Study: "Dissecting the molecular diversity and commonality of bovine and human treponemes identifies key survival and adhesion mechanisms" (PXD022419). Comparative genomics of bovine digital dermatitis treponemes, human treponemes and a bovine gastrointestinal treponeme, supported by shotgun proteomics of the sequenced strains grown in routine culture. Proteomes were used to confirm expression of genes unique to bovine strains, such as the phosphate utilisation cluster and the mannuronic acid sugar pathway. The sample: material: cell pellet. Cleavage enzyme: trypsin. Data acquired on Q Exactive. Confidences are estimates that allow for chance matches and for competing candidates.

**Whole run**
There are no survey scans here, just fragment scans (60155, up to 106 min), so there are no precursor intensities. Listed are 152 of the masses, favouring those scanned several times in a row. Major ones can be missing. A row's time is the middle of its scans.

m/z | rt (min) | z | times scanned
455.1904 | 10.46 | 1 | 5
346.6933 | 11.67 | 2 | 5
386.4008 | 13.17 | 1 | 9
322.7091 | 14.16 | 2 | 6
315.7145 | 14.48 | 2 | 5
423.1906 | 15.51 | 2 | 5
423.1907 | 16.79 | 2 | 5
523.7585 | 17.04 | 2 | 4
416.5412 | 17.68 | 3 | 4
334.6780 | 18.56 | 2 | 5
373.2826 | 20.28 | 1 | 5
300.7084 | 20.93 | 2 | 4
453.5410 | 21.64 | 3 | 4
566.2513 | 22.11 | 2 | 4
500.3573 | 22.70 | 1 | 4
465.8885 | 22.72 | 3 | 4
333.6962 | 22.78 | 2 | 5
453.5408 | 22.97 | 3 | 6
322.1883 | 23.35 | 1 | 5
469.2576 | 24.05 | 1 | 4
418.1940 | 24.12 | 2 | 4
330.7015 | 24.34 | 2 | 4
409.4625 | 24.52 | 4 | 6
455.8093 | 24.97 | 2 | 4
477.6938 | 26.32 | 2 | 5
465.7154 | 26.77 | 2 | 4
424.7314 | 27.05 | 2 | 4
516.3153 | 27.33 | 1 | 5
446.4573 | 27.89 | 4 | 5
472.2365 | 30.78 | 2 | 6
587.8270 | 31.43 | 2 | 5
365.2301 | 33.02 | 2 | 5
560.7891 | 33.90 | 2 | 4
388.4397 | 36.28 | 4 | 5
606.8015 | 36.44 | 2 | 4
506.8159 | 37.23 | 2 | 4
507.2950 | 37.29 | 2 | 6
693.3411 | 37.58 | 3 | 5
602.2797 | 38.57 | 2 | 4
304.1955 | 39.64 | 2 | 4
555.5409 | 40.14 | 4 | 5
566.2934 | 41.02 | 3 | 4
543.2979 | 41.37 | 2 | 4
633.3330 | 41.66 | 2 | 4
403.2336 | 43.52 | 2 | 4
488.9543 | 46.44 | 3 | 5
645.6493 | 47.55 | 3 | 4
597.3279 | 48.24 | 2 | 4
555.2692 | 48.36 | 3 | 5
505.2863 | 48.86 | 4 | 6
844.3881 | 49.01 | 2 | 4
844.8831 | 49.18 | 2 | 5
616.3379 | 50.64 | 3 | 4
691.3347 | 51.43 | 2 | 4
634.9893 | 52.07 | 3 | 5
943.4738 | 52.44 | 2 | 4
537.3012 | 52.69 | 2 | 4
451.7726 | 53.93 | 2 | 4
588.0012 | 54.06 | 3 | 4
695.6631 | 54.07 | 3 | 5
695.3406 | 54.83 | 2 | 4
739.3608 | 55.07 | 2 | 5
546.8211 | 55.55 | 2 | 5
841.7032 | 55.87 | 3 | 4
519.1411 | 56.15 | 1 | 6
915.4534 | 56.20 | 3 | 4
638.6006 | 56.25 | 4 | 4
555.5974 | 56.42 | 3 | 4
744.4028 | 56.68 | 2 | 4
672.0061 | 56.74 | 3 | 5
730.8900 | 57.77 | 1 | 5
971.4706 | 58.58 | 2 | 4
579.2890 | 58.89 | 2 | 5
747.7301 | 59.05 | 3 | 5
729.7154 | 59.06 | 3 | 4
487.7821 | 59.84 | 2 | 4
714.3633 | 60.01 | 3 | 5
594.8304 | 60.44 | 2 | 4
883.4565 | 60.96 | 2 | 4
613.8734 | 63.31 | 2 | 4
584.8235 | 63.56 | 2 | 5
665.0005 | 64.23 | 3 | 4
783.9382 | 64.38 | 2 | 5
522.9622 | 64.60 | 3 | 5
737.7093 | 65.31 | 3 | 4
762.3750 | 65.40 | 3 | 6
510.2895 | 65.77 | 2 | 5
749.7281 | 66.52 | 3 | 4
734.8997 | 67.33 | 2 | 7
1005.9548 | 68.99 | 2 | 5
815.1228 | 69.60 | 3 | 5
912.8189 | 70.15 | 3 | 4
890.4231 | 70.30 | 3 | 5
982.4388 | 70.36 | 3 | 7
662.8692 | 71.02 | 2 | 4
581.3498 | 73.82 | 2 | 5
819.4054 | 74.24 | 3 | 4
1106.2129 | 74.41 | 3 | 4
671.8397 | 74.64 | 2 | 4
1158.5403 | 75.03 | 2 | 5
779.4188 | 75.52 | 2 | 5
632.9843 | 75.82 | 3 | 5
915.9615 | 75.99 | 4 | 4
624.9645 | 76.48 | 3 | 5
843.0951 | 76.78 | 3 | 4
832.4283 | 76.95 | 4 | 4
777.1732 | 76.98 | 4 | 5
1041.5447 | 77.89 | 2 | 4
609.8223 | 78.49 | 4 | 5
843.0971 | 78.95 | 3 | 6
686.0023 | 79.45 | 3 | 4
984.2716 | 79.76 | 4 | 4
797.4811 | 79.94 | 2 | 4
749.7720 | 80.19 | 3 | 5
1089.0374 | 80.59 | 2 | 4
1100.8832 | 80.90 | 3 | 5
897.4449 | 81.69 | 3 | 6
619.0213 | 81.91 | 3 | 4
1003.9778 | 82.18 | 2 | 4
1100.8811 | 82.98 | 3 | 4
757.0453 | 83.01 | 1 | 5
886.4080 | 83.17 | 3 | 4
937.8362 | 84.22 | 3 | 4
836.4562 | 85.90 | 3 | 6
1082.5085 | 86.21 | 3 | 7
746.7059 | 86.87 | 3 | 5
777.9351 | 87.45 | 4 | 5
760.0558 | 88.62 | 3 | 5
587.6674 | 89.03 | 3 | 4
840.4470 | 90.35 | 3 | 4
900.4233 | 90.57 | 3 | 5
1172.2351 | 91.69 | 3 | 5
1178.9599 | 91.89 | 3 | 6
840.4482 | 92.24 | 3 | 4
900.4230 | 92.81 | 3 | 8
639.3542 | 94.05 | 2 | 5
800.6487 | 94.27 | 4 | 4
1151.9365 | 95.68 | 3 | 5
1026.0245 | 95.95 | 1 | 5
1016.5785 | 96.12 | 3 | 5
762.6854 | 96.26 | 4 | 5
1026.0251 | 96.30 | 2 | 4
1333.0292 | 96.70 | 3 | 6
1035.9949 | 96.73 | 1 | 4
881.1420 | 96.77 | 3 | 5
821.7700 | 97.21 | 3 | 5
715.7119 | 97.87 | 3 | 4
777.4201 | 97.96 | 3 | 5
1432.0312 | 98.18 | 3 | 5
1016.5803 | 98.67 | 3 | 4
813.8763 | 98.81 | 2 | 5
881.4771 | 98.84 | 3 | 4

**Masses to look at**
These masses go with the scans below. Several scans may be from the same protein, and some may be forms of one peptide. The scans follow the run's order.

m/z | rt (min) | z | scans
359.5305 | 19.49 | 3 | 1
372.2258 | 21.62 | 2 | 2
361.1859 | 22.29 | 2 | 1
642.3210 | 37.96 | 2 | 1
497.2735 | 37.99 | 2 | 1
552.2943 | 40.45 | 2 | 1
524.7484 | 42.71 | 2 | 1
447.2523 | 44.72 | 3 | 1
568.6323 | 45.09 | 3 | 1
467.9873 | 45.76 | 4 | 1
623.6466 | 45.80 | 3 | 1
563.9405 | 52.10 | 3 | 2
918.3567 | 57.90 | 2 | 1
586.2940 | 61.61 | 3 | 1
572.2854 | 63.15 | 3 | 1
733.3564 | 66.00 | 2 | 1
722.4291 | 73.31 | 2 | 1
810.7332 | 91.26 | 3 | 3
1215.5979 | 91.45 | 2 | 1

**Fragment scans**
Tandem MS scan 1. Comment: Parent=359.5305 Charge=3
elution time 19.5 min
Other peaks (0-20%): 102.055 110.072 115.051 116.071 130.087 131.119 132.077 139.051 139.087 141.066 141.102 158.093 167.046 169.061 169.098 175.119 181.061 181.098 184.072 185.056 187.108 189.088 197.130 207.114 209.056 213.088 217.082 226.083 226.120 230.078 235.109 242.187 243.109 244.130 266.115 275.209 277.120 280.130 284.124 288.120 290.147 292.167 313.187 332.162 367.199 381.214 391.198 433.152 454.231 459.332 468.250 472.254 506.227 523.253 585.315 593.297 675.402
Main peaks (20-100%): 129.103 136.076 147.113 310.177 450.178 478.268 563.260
Peptide: NQLKDPAYK
Estimated confidence: 99%
Not ruled out: none in contention
Source protein: chitinase (FUT82_15440, A0AAE6M963, Treponema phagedenis)
Explained peaks: 129.103 (y_1-H2O+); 130.087 (y_1-NH3+); 136.076 (immonium Y); 147.113 (y_1+); 226.083 (b_2-NH3+); 243.109 (b_2+); 284.124 (DPA internal); 292.167 (y_2-H2O+); 310.177 (y_2+); 332.162 (PAY internal); 381.214 (y_3+); 478.268 (y_4+); 593.297 (y_5+)

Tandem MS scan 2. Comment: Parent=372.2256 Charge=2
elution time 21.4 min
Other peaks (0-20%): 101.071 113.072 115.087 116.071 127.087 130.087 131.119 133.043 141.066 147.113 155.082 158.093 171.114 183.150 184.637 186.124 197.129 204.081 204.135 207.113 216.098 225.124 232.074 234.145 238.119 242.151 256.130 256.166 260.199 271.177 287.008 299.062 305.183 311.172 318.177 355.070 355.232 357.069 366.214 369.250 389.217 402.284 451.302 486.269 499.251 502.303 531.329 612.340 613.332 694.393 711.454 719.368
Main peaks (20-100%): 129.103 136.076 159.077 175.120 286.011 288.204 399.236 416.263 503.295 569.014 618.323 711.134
Peptide: LQLANGK
Estimated confidence: 90%
Not ruled out: none in contention
Source protein: chitinase (FUT82_15440, A0AAE6M963, Treponema phagedenis)
Explained peaks: 101.071 (immonium Q); 129.103 (y_1-H2O+); 130.087 (y_1-NH3+); 147.113 (y_1+); 186.124 (y_2-H2O+); 204.135 (y_2+); 225.124 (b_2-NH3+); 242.151 (b_2+); 318.177 (y_3+); 355.232 (b_3+); 389.217 (y_4+); 502.303 (y_5+); 613.332 (y_6-NH3+)
Likely interfering peptide: LKGPTDSQIR (3+), giving 175.120 (y_1+); 288.204 (y_2+); 416.263 (y_3+); 503.295 (y_4+); 612.340 (b_6+); 618.323 (y_5+); 719.368 (y_6+)

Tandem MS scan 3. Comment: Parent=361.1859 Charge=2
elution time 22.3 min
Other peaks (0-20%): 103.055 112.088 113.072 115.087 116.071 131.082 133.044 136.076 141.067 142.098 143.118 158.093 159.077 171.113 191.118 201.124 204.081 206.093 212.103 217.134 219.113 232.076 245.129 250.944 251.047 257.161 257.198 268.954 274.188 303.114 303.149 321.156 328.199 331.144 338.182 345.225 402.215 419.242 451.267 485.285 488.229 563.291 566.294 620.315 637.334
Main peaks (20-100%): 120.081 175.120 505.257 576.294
Peptide: TGGSPFR
Estimated confidence: 90%
Not ruled out: none in contention
Source protein: Uncharacterized protein (TPHV1_160048, A0A0B7GUM9, Treponema phagedenis)
Explained peaks: 112.088 (immonium R-NH3); 120.081 (immonium F); 131.082 (a_2+); 141.067 (b_2-H2O+); 158.093 (y_1-NH3+); 159.077 (b_2+); 175.120 (y_1+); 245.129 (y_4-NH3++); 402.215 (y_3-NH3+); 419.242 (y_3+); 563.291 (y_5+); 620.315 (y_6+)

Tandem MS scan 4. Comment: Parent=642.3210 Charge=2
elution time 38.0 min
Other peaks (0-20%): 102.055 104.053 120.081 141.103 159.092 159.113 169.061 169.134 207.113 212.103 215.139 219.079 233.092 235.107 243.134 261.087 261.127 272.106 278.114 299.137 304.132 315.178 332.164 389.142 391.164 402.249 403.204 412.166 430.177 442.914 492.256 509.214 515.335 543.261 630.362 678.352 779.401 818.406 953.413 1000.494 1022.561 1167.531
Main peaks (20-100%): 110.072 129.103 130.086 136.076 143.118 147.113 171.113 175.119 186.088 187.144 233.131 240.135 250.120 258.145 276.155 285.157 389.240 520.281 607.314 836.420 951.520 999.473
Peptide: VANYGTASMLEK
Estimated confidence: 99%
Not ruled out: none in contention
Source protein: Dephospho-CoA kinase (coaE, A0A0B7GXA3, Treponema phagedenis)
Explained peaks: 102.055 (immonium E); 104.053 (immonium M); 129.103 (y_1-H2O+); 130.086 (y_1-NH3+); 136.076 (immonium Y); 143.118 (a_2+); 147.113 (y_1+); 171.113 (b_2+); 186.088 (AN internal); 215.139 (LE-CO internal); 219.079 (SM internal); 243.134 (LE internal); 250.120 (NY-CO internal); 258.145 (y_2-H2O+); 276.155 (y_2+); 278.114 (NY internal); 285.157 (b_3+); 332.164 (SML internal); 389.240 (y_3+); 391.164 (TASM internal); 403.204 (ASML internal); 520.281 (y_4+); 607.314 (y_5+); 678.352 (y_6+); 779.401 (y_7+); 818.406 (y_8-H2O+); 836.420 (y_8+); 1167.531 (y_11-NH3+)

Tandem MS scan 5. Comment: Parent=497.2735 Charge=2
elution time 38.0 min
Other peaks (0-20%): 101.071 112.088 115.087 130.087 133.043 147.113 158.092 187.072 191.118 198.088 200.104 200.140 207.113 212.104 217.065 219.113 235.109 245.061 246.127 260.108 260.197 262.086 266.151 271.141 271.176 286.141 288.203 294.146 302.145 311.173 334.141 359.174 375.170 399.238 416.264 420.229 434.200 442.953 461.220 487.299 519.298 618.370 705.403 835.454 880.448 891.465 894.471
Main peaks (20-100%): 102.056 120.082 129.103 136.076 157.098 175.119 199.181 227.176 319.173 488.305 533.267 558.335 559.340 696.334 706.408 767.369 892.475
Peptide: LLAYVDSGR
Estimated confidence: 99%
Not ruled out: none in contention
Source protein: chitinase (FUT82_15440, A0AAE6M963, Treponema phagedenis)
Explained peaks: 112.088 (immonium R-NH3); 136.076 (immonium Y); 158.092 (y_1-NH3+); 175.119 (y_1+); 199.181 (a_2+); 227.176 (b_2+); 302.145 (y_3-NH3+); 319.173 (y_3+); 434.200 (y_4+); 533.267 (y_5+); 696.334 (y_6+); 767.369 (y_7+); 880.448 (y_8+)
Likely interfering peptide: VGEFAAQIR (2+), giving 157.098 (b_2+); 286.141 (b_3+); 288.203 (y_2+); 416.264 (y_3+); 487.299 (y_4+); 558.335 (y_5+); 705.403 (y_6+); 891.465 (y_8+)

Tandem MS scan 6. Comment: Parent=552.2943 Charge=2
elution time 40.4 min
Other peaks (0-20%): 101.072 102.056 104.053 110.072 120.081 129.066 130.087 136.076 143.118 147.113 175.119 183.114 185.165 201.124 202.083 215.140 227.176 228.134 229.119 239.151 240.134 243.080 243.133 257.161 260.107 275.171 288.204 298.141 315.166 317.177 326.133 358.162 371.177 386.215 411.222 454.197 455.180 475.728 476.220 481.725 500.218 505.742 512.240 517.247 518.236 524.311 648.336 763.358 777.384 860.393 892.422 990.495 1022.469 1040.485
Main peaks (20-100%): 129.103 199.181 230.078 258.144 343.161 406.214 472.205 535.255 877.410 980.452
Peptide: LLNDIEMQK
Estimated confidence: 99%
Not ruled out: none in contention
Source protein: chitinase (FUT82_15440, A0AAE6M963, Treponema phagedenis)
Explained peaks: 101.072 (immonium Q); 102.056 (immonium E); 104.053 (immonium M); 129.103 (y_1-H2O+); 130.087 (y_1-NH3+); 147.113 (y_1+); 199.181 (a_2+); 201.124 (DI-CO internal); 202.083 (ND-CO internal); 215.140 (IE-CO internal); 227.176 (b_2+); 228.134 (LN internal); 229.119 (DI internal); 230.078 (ND internal); 243.133 (IE internal); 257.161 (y_2-H2O+); 258.144 (y_2-NH3+); 260.107 (MQ internal); 275.171 (y_2+); 343.161 (LND internal); 358.162 (DIE internal); 406.214 (y_3+); 472.205 (NDIE internal); 517.247 (y_4-H2O+); 535.255 (y_4+); 648.336 (y_5+); 877.410 (y_7+); 990.495 (y_8+)

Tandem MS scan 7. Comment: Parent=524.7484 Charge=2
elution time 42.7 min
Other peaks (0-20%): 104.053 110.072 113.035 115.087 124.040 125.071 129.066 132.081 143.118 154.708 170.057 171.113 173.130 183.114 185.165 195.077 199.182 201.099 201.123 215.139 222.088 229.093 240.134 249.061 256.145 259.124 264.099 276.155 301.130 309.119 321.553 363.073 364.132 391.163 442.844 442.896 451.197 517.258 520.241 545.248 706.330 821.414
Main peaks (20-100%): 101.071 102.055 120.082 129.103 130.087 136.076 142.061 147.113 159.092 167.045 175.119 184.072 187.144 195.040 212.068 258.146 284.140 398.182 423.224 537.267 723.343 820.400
Peptide: NNPWNFEK
Estimated confidence: 99%
Not ruled out: none in contention
Source protein: Na+/H+ antiporter NhaC family protein (FUT82_14075, A0A0B7GU70, Treponema phagedenis)
Explained peaks: 102.055 (immonium E); 120.082 (immonium F); 129.103 (y_1-H2O+); 130.087 (y_1-NH3+); 147.113 (y_1+); 159.092 (immonium W); 201.099 (a_2+); 212.068 (b_2-NH3+); 229.093 (b_2+); 258.146 (y_2-H2O+); 276.155 (y_2+); 309.119 (b_3-NH3+); 391.163 (NFE internal); 398.182 (NPW internal); 423.224 (y_3+); 520.241 (y_4-NH3+); 537.267 (y_4+); 545.248 (PWNF internal); 723.343 (y_5+); 820.400 (y_6+)

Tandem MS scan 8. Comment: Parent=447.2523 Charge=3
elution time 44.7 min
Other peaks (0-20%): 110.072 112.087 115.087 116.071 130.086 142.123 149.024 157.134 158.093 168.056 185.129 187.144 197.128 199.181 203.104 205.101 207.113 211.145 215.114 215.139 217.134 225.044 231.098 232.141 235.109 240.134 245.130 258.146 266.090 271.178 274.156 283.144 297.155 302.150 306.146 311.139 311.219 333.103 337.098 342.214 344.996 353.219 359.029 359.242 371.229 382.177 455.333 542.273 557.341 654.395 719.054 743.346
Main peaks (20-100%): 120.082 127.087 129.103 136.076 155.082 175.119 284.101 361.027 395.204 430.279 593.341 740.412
Peptide: EKIILGGSFYGR
Estimated confidence: 99%
Not ruled out: none in contention
Source protein: chitinase (FUT82_15440, A0AAE6M963, Treponema phagedenis)
Explained peaks: 112.087 (immonium R-NH3); 120.082 (immonium F); 136.076 (immonium Y); 158.093 (y_1-NH3+); 175.119 (y_1+); 215.114 (y_2-NH3+); 232.141 (y_2+); 240.134 (b_2-H2O+); 258.146 (b_2+); 353.219 (b_3-H2O+); 371.229 (b_3+); 395.204 (y_3+); 542.273 (y_4+); 743.346 (y_7+)
Likely interfering peptide: GPFYAALR (2+), giving 155.082 (b_2+); 302.150 (b_3+); 359.242 (y_3+); 430.279 (y_4+); 593.341 (y_5+); 740.412 (y_6+)

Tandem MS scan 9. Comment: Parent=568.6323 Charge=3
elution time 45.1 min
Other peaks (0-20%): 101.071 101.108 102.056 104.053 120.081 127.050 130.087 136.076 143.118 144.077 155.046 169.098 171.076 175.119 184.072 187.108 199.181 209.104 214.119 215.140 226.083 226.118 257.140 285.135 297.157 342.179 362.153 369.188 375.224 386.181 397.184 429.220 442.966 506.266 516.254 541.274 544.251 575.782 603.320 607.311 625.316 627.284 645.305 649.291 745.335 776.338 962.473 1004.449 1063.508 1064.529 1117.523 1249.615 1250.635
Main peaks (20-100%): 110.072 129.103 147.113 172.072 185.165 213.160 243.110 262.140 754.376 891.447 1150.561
Peptide: IVNGAVSTAHFTMLDK
Estimated confidence: 99%
Not ruled out: none in contention
Source protein: chitinase (FUT82_15440, A0AAE6M963, Treponema phagedenis)
Explained peaks: 101.108 (immonium K); 104.053 (immonium M); 110.072 (immonium H); 120.081 (immonium F); 129.103 (y_1-H2O+); 130.087 (y_1-NH3+); 144.077 (NG-CO internal); 147.113 (y_1+); 169.098 (VS-H2O internal); 172.072 (NG internal); 185.165 (a_2+); 187.108 (VS internal); 209.104 (AH internal); 213.160 (b_2+); 214.119 (VN internal); 243.110 (NGA internal); 257.140 (HF-CO internal); 262.140 (y_2+); 285.135 (HF internal); 342.179 (VNGA internal); 375.224 (y_3+); 386.181 (HFT internal); 397.184 (STAH internal); 506.266 (y_4+); 575.782 (y_10++); 607.311 (y_5+); 625.316 (y_11++); 754.376 (y_6+); 891.447 (y_7+); 962.473 (y_8+); 1063.508 (y_9+); 1150.561 (y_10+); 1249.615 (y_11+)

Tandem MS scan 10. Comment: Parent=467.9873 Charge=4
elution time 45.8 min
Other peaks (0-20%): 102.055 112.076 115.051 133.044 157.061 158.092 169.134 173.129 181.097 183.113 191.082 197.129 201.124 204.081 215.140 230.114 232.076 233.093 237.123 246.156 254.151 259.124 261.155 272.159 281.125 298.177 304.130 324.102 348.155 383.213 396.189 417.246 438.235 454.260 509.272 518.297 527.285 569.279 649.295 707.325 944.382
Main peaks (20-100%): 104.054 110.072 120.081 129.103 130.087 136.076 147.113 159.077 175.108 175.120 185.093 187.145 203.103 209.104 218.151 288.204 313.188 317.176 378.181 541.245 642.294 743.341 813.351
Peptide: KEDRENYTALMTELR
Estimated confidence: 90%
Not ruled out: none in contention
Source protein: chitinase (FUT82_15440, A0AAE6M963, Treponema phagedenis)
Explained peaks: 102.055 (immonium E); 104.054 (immonium M); 136.076 (immonium Y); 158.092 (y_1-NH3+); 175.120 (y_1+); 288.204 (y_2+); 417.246 (y_3+); 518.297 (y_4+)
Likely interfering peptide: TTLSAAITTYC[Carbamidomethyl]AK (3+), giving 147.113 (y_1+); 203.103 (b_2+); 218.151 (y_2+); 378.181 (y_3+); 541.245 (y_4+); 642.294 (y_5+); 743.341 (y_6+)

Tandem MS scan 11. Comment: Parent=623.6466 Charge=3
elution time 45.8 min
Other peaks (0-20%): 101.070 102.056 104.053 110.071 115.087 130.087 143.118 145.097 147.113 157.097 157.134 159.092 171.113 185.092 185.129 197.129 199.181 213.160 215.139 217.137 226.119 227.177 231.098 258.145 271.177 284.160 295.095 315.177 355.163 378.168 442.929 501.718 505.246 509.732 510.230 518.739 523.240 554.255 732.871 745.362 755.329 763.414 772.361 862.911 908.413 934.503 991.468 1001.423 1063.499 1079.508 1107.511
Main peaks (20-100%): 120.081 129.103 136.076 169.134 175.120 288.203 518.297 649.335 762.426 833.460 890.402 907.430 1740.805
Same neutral mass as scan 10, at another charge and at about the same time. Shared peaks include that scan's y_1+, y_2+ and y_4+.
Peptide: KEDRENYTALMTELR
Estimated confidence: 99%
Not ruled out: none in contention
Source protein: chitinase (FUT82_15440, A0AAE6M963, Treponema phagedenis)
Explained peaks: 102.056 (immonium E); 104.053 (immonium M); 136.076 (immonium Y); 157.134 (AL-CO internal); 175.120 (y_1+); 185.129 (AL internal); 231.098 (TE internal); 258.145 (b_2+); 271.177 (y_2-NH3+); 288.203 (y_2+); 355.163 (b_3-H2O+); 378.168 (b_6-NH3++); 509.732 (b_8-H2O++); 510.230 (b_8-NH3++); 518.297 (y_4+); 518.739 (b_8++); 554.255 (b_9++); 649.335 (y_5+); 755.329 (b_6-NH3+); 762.426 (y_6+); 772.361 (b_6+); 833.460 (y_7+); 934.503 (y_8+); 1079.508 (a_9+); 1107.511 (b_9+)

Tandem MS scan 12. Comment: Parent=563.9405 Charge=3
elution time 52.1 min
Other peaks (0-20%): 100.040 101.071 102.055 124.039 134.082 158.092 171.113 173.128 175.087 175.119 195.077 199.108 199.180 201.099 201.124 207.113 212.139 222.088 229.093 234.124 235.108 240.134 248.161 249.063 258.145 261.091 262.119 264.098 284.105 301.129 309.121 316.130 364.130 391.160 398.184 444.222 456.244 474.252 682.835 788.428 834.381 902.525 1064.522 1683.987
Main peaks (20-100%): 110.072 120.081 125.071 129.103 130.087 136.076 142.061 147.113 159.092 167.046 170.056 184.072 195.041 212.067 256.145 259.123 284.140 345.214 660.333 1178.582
Compared with scan 7, the neutral mass is about 641.32 Da heavier. Shared peaks include that scan's b_2+ and y_1+. Shifted by that mass: that scan's y_4+ to 1178.582 (y_9+ here).
Peptide: NNPWNFEKWEPTK
Estimated confidence: 99%
Not ruled out: none in contention
Source protein: Na+/H+ antiporter NhaC family protein (FUT82_14075, A0A0B7GU70, Treponema phagedenis)
Explained peaks: 102.055 (immonium E); 120.081 (immonium F); 129.103 (y_1-H2O+); 130.087 (y_1-NH3+); 147.113 (y_1+); 159.092 (immonium W); 201.099 (a_2+); 212.067 (b_2-NH3+); 229.093 (b_2+); 248.161 (y_2+); 309.121 (b_3-NH3+); 345.214 (y_3+); 391.160 (NFE internal); 398.184 (NPW internal); 444.222 (EKW internal); 456.244 (y_4-H2O+); 474.252 (y_4+); 660.333 (y_5+); 682.835 (y_10++); 788.428 (y_6+); 1178.582 (y_9+)

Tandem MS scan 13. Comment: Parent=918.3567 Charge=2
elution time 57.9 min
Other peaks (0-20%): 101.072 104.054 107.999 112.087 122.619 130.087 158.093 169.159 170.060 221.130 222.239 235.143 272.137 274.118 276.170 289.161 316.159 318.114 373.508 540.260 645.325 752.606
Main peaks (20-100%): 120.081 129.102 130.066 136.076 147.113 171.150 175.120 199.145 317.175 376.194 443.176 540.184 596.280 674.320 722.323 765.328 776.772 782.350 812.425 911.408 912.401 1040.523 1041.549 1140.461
Peptide: no confident match

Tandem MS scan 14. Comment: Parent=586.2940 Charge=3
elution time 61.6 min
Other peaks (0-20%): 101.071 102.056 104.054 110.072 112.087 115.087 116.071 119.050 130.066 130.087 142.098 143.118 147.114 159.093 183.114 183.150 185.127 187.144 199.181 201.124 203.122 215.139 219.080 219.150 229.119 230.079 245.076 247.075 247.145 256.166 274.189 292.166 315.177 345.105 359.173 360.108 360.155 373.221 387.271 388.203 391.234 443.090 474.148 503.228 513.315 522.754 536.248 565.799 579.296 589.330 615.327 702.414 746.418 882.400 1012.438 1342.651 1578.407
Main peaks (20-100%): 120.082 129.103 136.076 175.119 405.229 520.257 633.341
Peptide: YKVFNDDEILDMVR
Estimated confidence: 99%
Not ruled out: none in contention
Source protein: Uncharacterized protein (TPHV1_160048, A0A0B7GUM9, Treponema phagedenis)
Explained peaks: 102.056 (immonium E); 104.054 (immonium M); 112.087 (immonium R-NH3); 120.082 (immonium F); 136.076 (immonium Y); 175.119 (y_1+); 201.124 (LD-CO internal); 203.122 (y_3++); 219.080 (DM-CO internal); 219.150 (VF-CO internal); 229.119 (LD internal); 230.079 (ND internal); 245.076 (DE internal); 247.075 (DM internal); 247.145 (VF internal); 274.189 (y_2+); 292.166 (b_2+); 345.105 (NDD internal); 373.221 (b_3-H2O+); 388.203 (y_3-NH3+); 391.234 (b_3+); 405.229 (y_3+); 474.148 (NDDE internal); 503.228 (y_4-NH3+); 520.257 (y_4+); 615.327 (y_5-H2O+); 633.341 (y_5+); 746.418 (y_6+); 882.400 (b_7+)

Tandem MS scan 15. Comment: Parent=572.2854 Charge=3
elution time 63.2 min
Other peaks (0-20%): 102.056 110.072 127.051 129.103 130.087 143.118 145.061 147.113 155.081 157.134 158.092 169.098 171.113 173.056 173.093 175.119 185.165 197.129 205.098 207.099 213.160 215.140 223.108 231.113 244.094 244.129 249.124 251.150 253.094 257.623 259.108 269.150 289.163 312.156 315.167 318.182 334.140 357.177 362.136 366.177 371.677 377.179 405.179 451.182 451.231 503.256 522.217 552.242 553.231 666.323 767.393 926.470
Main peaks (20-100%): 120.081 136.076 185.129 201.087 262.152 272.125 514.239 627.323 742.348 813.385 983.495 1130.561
Peptide: GDVLAEFGLADLHDSR
Estimated confidence: 99%
Not ruled out: none in contention
Source protein: Uncharacterized protein (TPHV1_160048, A0A0B7GUM9, Treponema phagedenis)
Explained peaks: 102.056 (immonium E); 110.072 (immonium H); 120.081 (immonium F); 143.118 (GL-CO internal); 145.061 (a_2+); 157.134 (LA-CO internal); 158.092 (y_1-NH3+); 171.113 (GL internal); 173.056 (b_2+); 173.093 (AE-CO internal); 175.119 (y_1+); 185.129 (LA internal); 185.165 (VL-CO internal); 201.087 (AE internal); 205.098 (FG internal); 213.160 (VL internal); 244.129 (a_3+); 251.150 (LH internal); 253.094 (HD internal); 257.623 (y_4++); 262.152 (y_2+); 272.125 (b_3+); 318.182 (FGL internal); 334.140 (EFG internal); 357.177 (GLAD internal); 366.177 (DLH internal); 371.677 (y_6++); 377.179 (y_3+); 405.179 (AEFG internal); 514.239 (y_4+); 627.323 (y_5+); 742.348 (y_6+); 813.385 (y_7+); 926.470 (y_8+); 983.495 (y_9+); 1130.561 (y_10+)

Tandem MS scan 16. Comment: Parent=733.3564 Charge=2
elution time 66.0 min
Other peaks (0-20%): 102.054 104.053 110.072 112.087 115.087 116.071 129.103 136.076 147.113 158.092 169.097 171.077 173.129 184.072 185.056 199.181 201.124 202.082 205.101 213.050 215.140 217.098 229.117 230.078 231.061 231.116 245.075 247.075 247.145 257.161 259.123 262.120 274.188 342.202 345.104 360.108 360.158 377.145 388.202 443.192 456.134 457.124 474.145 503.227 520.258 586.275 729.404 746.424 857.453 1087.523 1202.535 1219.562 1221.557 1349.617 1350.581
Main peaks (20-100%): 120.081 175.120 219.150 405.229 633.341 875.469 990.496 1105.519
Compared with scan 14, the neutral mass is about 291.16 Da lighter. Shared peaks include that scan's y_1+, y_2+, y_3+, y_4+, y_5+ and y_6+.
Peptide: VFNDDEILDMVR
Estimated confidence: 99%
Not ruled out: none in contention
Source protein: Uncharacterized protein (TPHV1_160048, A0A0B7GUM9, Treponema phagedenis)
Explained peaks: 104.053 (immonium M); 112.087 (immonium R-NH3); 120.081 (immonium F); 158.092 (y_1-NH3+); 175.120 (y_1+); 201.124 (LD-CO internal); 202.082 (ND-CO internal); 219.150 (a_2+); 229.117 (LD internal); 230.078 (ND internal); 231.061 (DD internal); 231.116 (MV internal); 245.075 (DE internal); 247.075 (DM internal); 247.145 (b_2+); 257.161 (y_2-NH3+); 262.120 (FN internal); 274.188 (y_2+); 342.202 (ILD internal); 345.104 (NDD internal); 360.158 (LDM internal); 377.145 (FND internal); 388.202 (y_3-NH3+); 405.229 (y_3+); 474.145 (NDDE internal); 503.227 (y_4-NH3+); 520.258 (y_4+); 633.341 (y_5+); 729.404 (y_6-NH3+); 746.424 (y_6+); 857.453 (y_7-H2O+); 875.469 (y_7+); 990.496 (y_8+); 1105.519 (y_9+); 1202.535 (y_10-NH3+); 1219.562 (y_10+); 1349.617 (y_11-NH3+)

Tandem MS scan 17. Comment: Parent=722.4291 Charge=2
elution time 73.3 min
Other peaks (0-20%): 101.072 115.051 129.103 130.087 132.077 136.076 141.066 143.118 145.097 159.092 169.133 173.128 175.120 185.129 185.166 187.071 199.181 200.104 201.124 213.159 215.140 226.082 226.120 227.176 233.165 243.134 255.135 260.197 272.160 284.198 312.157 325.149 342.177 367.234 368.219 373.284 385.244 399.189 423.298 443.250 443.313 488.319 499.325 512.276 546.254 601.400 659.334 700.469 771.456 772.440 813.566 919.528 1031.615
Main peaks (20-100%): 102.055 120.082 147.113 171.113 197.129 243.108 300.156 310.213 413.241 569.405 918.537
Peptide: LGELLFSDPVLLK
Estimated confidence: 99%
Not ruled out: none in contention
Source protein: Dephospho-CoA kinase (coaE, A0A0B7GXA3, Treponema phagedenis)
Explained peaks: 102.055 (immonium E); 120.082 (immonium F); 129.103 (y_1-H2O+); 130.087 (y_1-NH3+); 143.118 (a_2+); 147.113 (y_1+); 169.133 (PV-CO internal); 171.113 (b_2+); 185.166 (VL-CO internal); 187.071 (GE internal); 197.129 (PV internal); 199.181 (LL-CO internal); 213.159 (VL internal); 215.140 (EL-CO internal); 227.176 (LL internal); 243.134 (EL internal); 260.197 (y_2+); 272.160 (a_3+); 300.156 (b_3+); 310.213 (PVL internal); 312.157 (DPV internal); 373.284 (y_3+); 385.244 (a_4+); 399.189 (SDPV internal); 413.241 (b_4+); 423.298 (PVLL internal); 569.405 (y_5+); 771.456 (y_7+); 918.537 (y_8+); 1031.615 (y_9+)

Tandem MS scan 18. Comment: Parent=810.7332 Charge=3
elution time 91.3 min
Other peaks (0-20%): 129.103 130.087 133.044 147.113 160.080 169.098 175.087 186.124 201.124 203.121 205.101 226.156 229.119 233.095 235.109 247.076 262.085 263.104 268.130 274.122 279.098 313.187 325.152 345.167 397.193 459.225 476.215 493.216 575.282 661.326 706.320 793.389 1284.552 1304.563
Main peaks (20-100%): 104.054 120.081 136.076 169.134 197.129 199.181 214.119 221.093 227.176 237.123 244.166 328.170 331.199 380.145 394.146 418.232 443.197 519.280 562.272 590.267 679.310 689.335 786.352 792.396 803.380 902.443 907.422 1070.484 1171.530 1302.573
Peptide: LLPVMDFVNVMTYDLC[Carbamidomethyl]TSSPK
Estimated confidence: 99%
Not ruled out: none in contention
Source protein: chitinase (FUT82_15440, A0AAE6M963, Treponema phagedenis)
Explained peaks: 104.054 (immonium M); 120.081 (immonium F); 129.103 (y_1-H2O+); 130.087 (y_1-NH3+); 133.044 (immonium C(cam)); 136.076 (immonium Y); 147.113 (y_1+); 169.134 (PV-CO internal); 186.124 (VN-CO internal); 197.129 (PV internal); 199.181 (a_2+); 201.124 (DL-CO internal); 205.101 (MT-CO internal); 214.119 (VN internal); 226.156 (y_2-H2O+); 227.176 (b_2+); 229.119 (DL internal); 233.095 (MT internal); 235.109 (DF-CO internal); 244.166 (y_2+); 247.076 (MD internal); 262.085 (C[Carbamidomethyl]T internal); 263.104 (DF internal); 274.122 (LC[Carbamidomethyl] internal); 279.098 (YD internal); 313.187 (y_3-H2O+); 328.170 (PVM internal); 331.199 (y_3+); 380.145 (TYD internal); 394.146 (MDF internal); 418.232 (y_4+); 443.197 (PVMD internal); 476.215 (DFVN internal); 493.216 (VMDF internal); 519.280 (y_5+); 590.267 (PVMDF internal); 679.310 (y_6+); 689.335 (PVMDFV internal); 792.396 (y_7+); 907.422 (y_8+); 1070.484 (y_9+); 1171.530 (y_10+); 1284.552 (y_11-H2O+); 1302.573 (y_11+)

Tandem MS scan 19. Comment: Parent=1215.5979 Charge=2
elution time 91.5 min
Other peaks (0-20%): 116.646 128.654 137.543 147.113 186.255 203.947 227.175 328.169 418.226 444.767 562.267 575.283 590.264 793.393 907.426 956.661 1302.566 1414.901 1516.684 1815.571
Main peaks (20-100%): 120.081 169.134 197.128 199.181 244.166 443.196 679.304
Same neutral mass as scan 18, at another charge and at about the same time. Recurring here: scan 18's b_2+, y_1+, y_2+, y_4+, y_6+, y_8+ and y_11+.
Peptide: LLPVMDFVNVMTYDLC[Carbamidomethyl]TSSPK
Estimated confidence: 90%
Not ruled out: none in contention
Source protein: chitinase (FUT82_15440, A0AAE6M963, Treponema phagedenis)
Explained peaks: 120.081 (immonium F); 147.113 (y_1+); 199.181 (a_2+); 227.175 (b_2+); 244.166 (y_2+); 328.169 (PVM internal); 418.226 (y_4+); 443.196 (PVMD internal); 590.264 (PVMDF internal); 679.304 (y_6+); 907.426 (y_8+); 1302.566 (y_11+)

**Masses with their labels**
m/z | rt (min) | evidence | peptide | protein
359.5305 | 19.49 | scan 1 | NQLKDPAYK | chitinase (A0AAE6M963)
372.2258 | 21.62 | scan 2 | LQLANGK | chitinase (A0AAE6M963)
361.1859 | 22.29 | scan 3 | TGGSPFR | Uncharacterized protein (A0A0B7GUM9)
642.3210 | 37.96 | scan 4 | VANYGTASMLEK | coaE
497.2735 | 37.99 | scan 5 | LLAYVDSGR | chitinase (A0AAE6M963)
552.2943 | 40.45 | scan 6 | LLNDIEMQK | chitinase (A0AAE6M963)
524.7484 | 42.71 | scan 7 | NNPWNFEK | Na+/H+ antiporter NhaC family protein (A0A0B7GU70)
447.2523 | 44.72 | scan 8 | EKIILGGSFYGR | chitinase (A0AAE6M963)
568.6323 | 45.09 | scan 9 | IVNGAVSTAHFTMLDK | chitinase (A0AAE6M963)
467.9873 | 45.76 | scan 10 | KEDRENYTALMTELR | chitinase (A0AAE6M963)
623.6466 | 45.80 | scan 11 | KEDRENYTALMTELR | chitinase (A0AAE6M963)
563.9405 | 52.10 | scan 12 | NNPWNFEKWEPTK | Na+/H+ antiporter NhaC family protein (A0A0B7GU70)
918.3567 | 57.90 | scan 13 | not assigned | -
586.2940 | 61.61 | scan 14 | YKVFNDDEILDMVR | Uncharacterized protein (A0A0B7GUM9)
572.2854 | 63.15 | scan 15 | GDVLAEFGLADLHDSR | Uncharacterized protein (A0A0B7GUM9)
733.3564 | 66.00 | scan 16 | VFNDDEILDMVR | Uncharacterized protein (A0A0B7GUM9)
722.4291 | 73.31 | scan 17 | LGELLFSDPVLLK | coaE
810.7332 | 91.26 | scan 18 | LLPVMDFVNVMTYDLC[Carbamidomethyl]TSSPK | chitinase (A0AAE6M963)
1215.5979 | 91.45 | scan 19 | LLPVMDFVNVMTYDLC[Carbamidomethyl]TSSPK | chitinase (A0AAE6M963)

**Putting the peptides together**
- Scans 1, 2, 5, 6, 8, 9, 10, 11, 18 and 19: 8 peptides of chitinase (FUT82_15440, A0AAE6M963, Treponema phagedenis). These scans cover residues 12-20, 42-57, 129-143, 149-155, 169-198, 232-243 and 275-283 of its 351 residues.
- Scans 3, 14, 15 and 16: 4 peptides of Uncharacterized protein (TPHV1_160048, A0A0B7GUM9, Treponema phagedenis). These scans cover residues 156-162, 180-193 and 217-232 of its 248 residues.
- Scans 4 and 17: 2 peptides of Dephospho-CoA kinase (coaE, A0A0B7GXA3, Treponema phagedenis). These scans cover residues 78-90 and 188-199 of its 210 residues.
- Scans 7 and 12: 2 peptides of Na+/H+ antiporter NhaC family protein (FUT82_14075, A0A0B7GU70, Treponema phagedenis). These scans cover residues 439-451 of its 451 residues.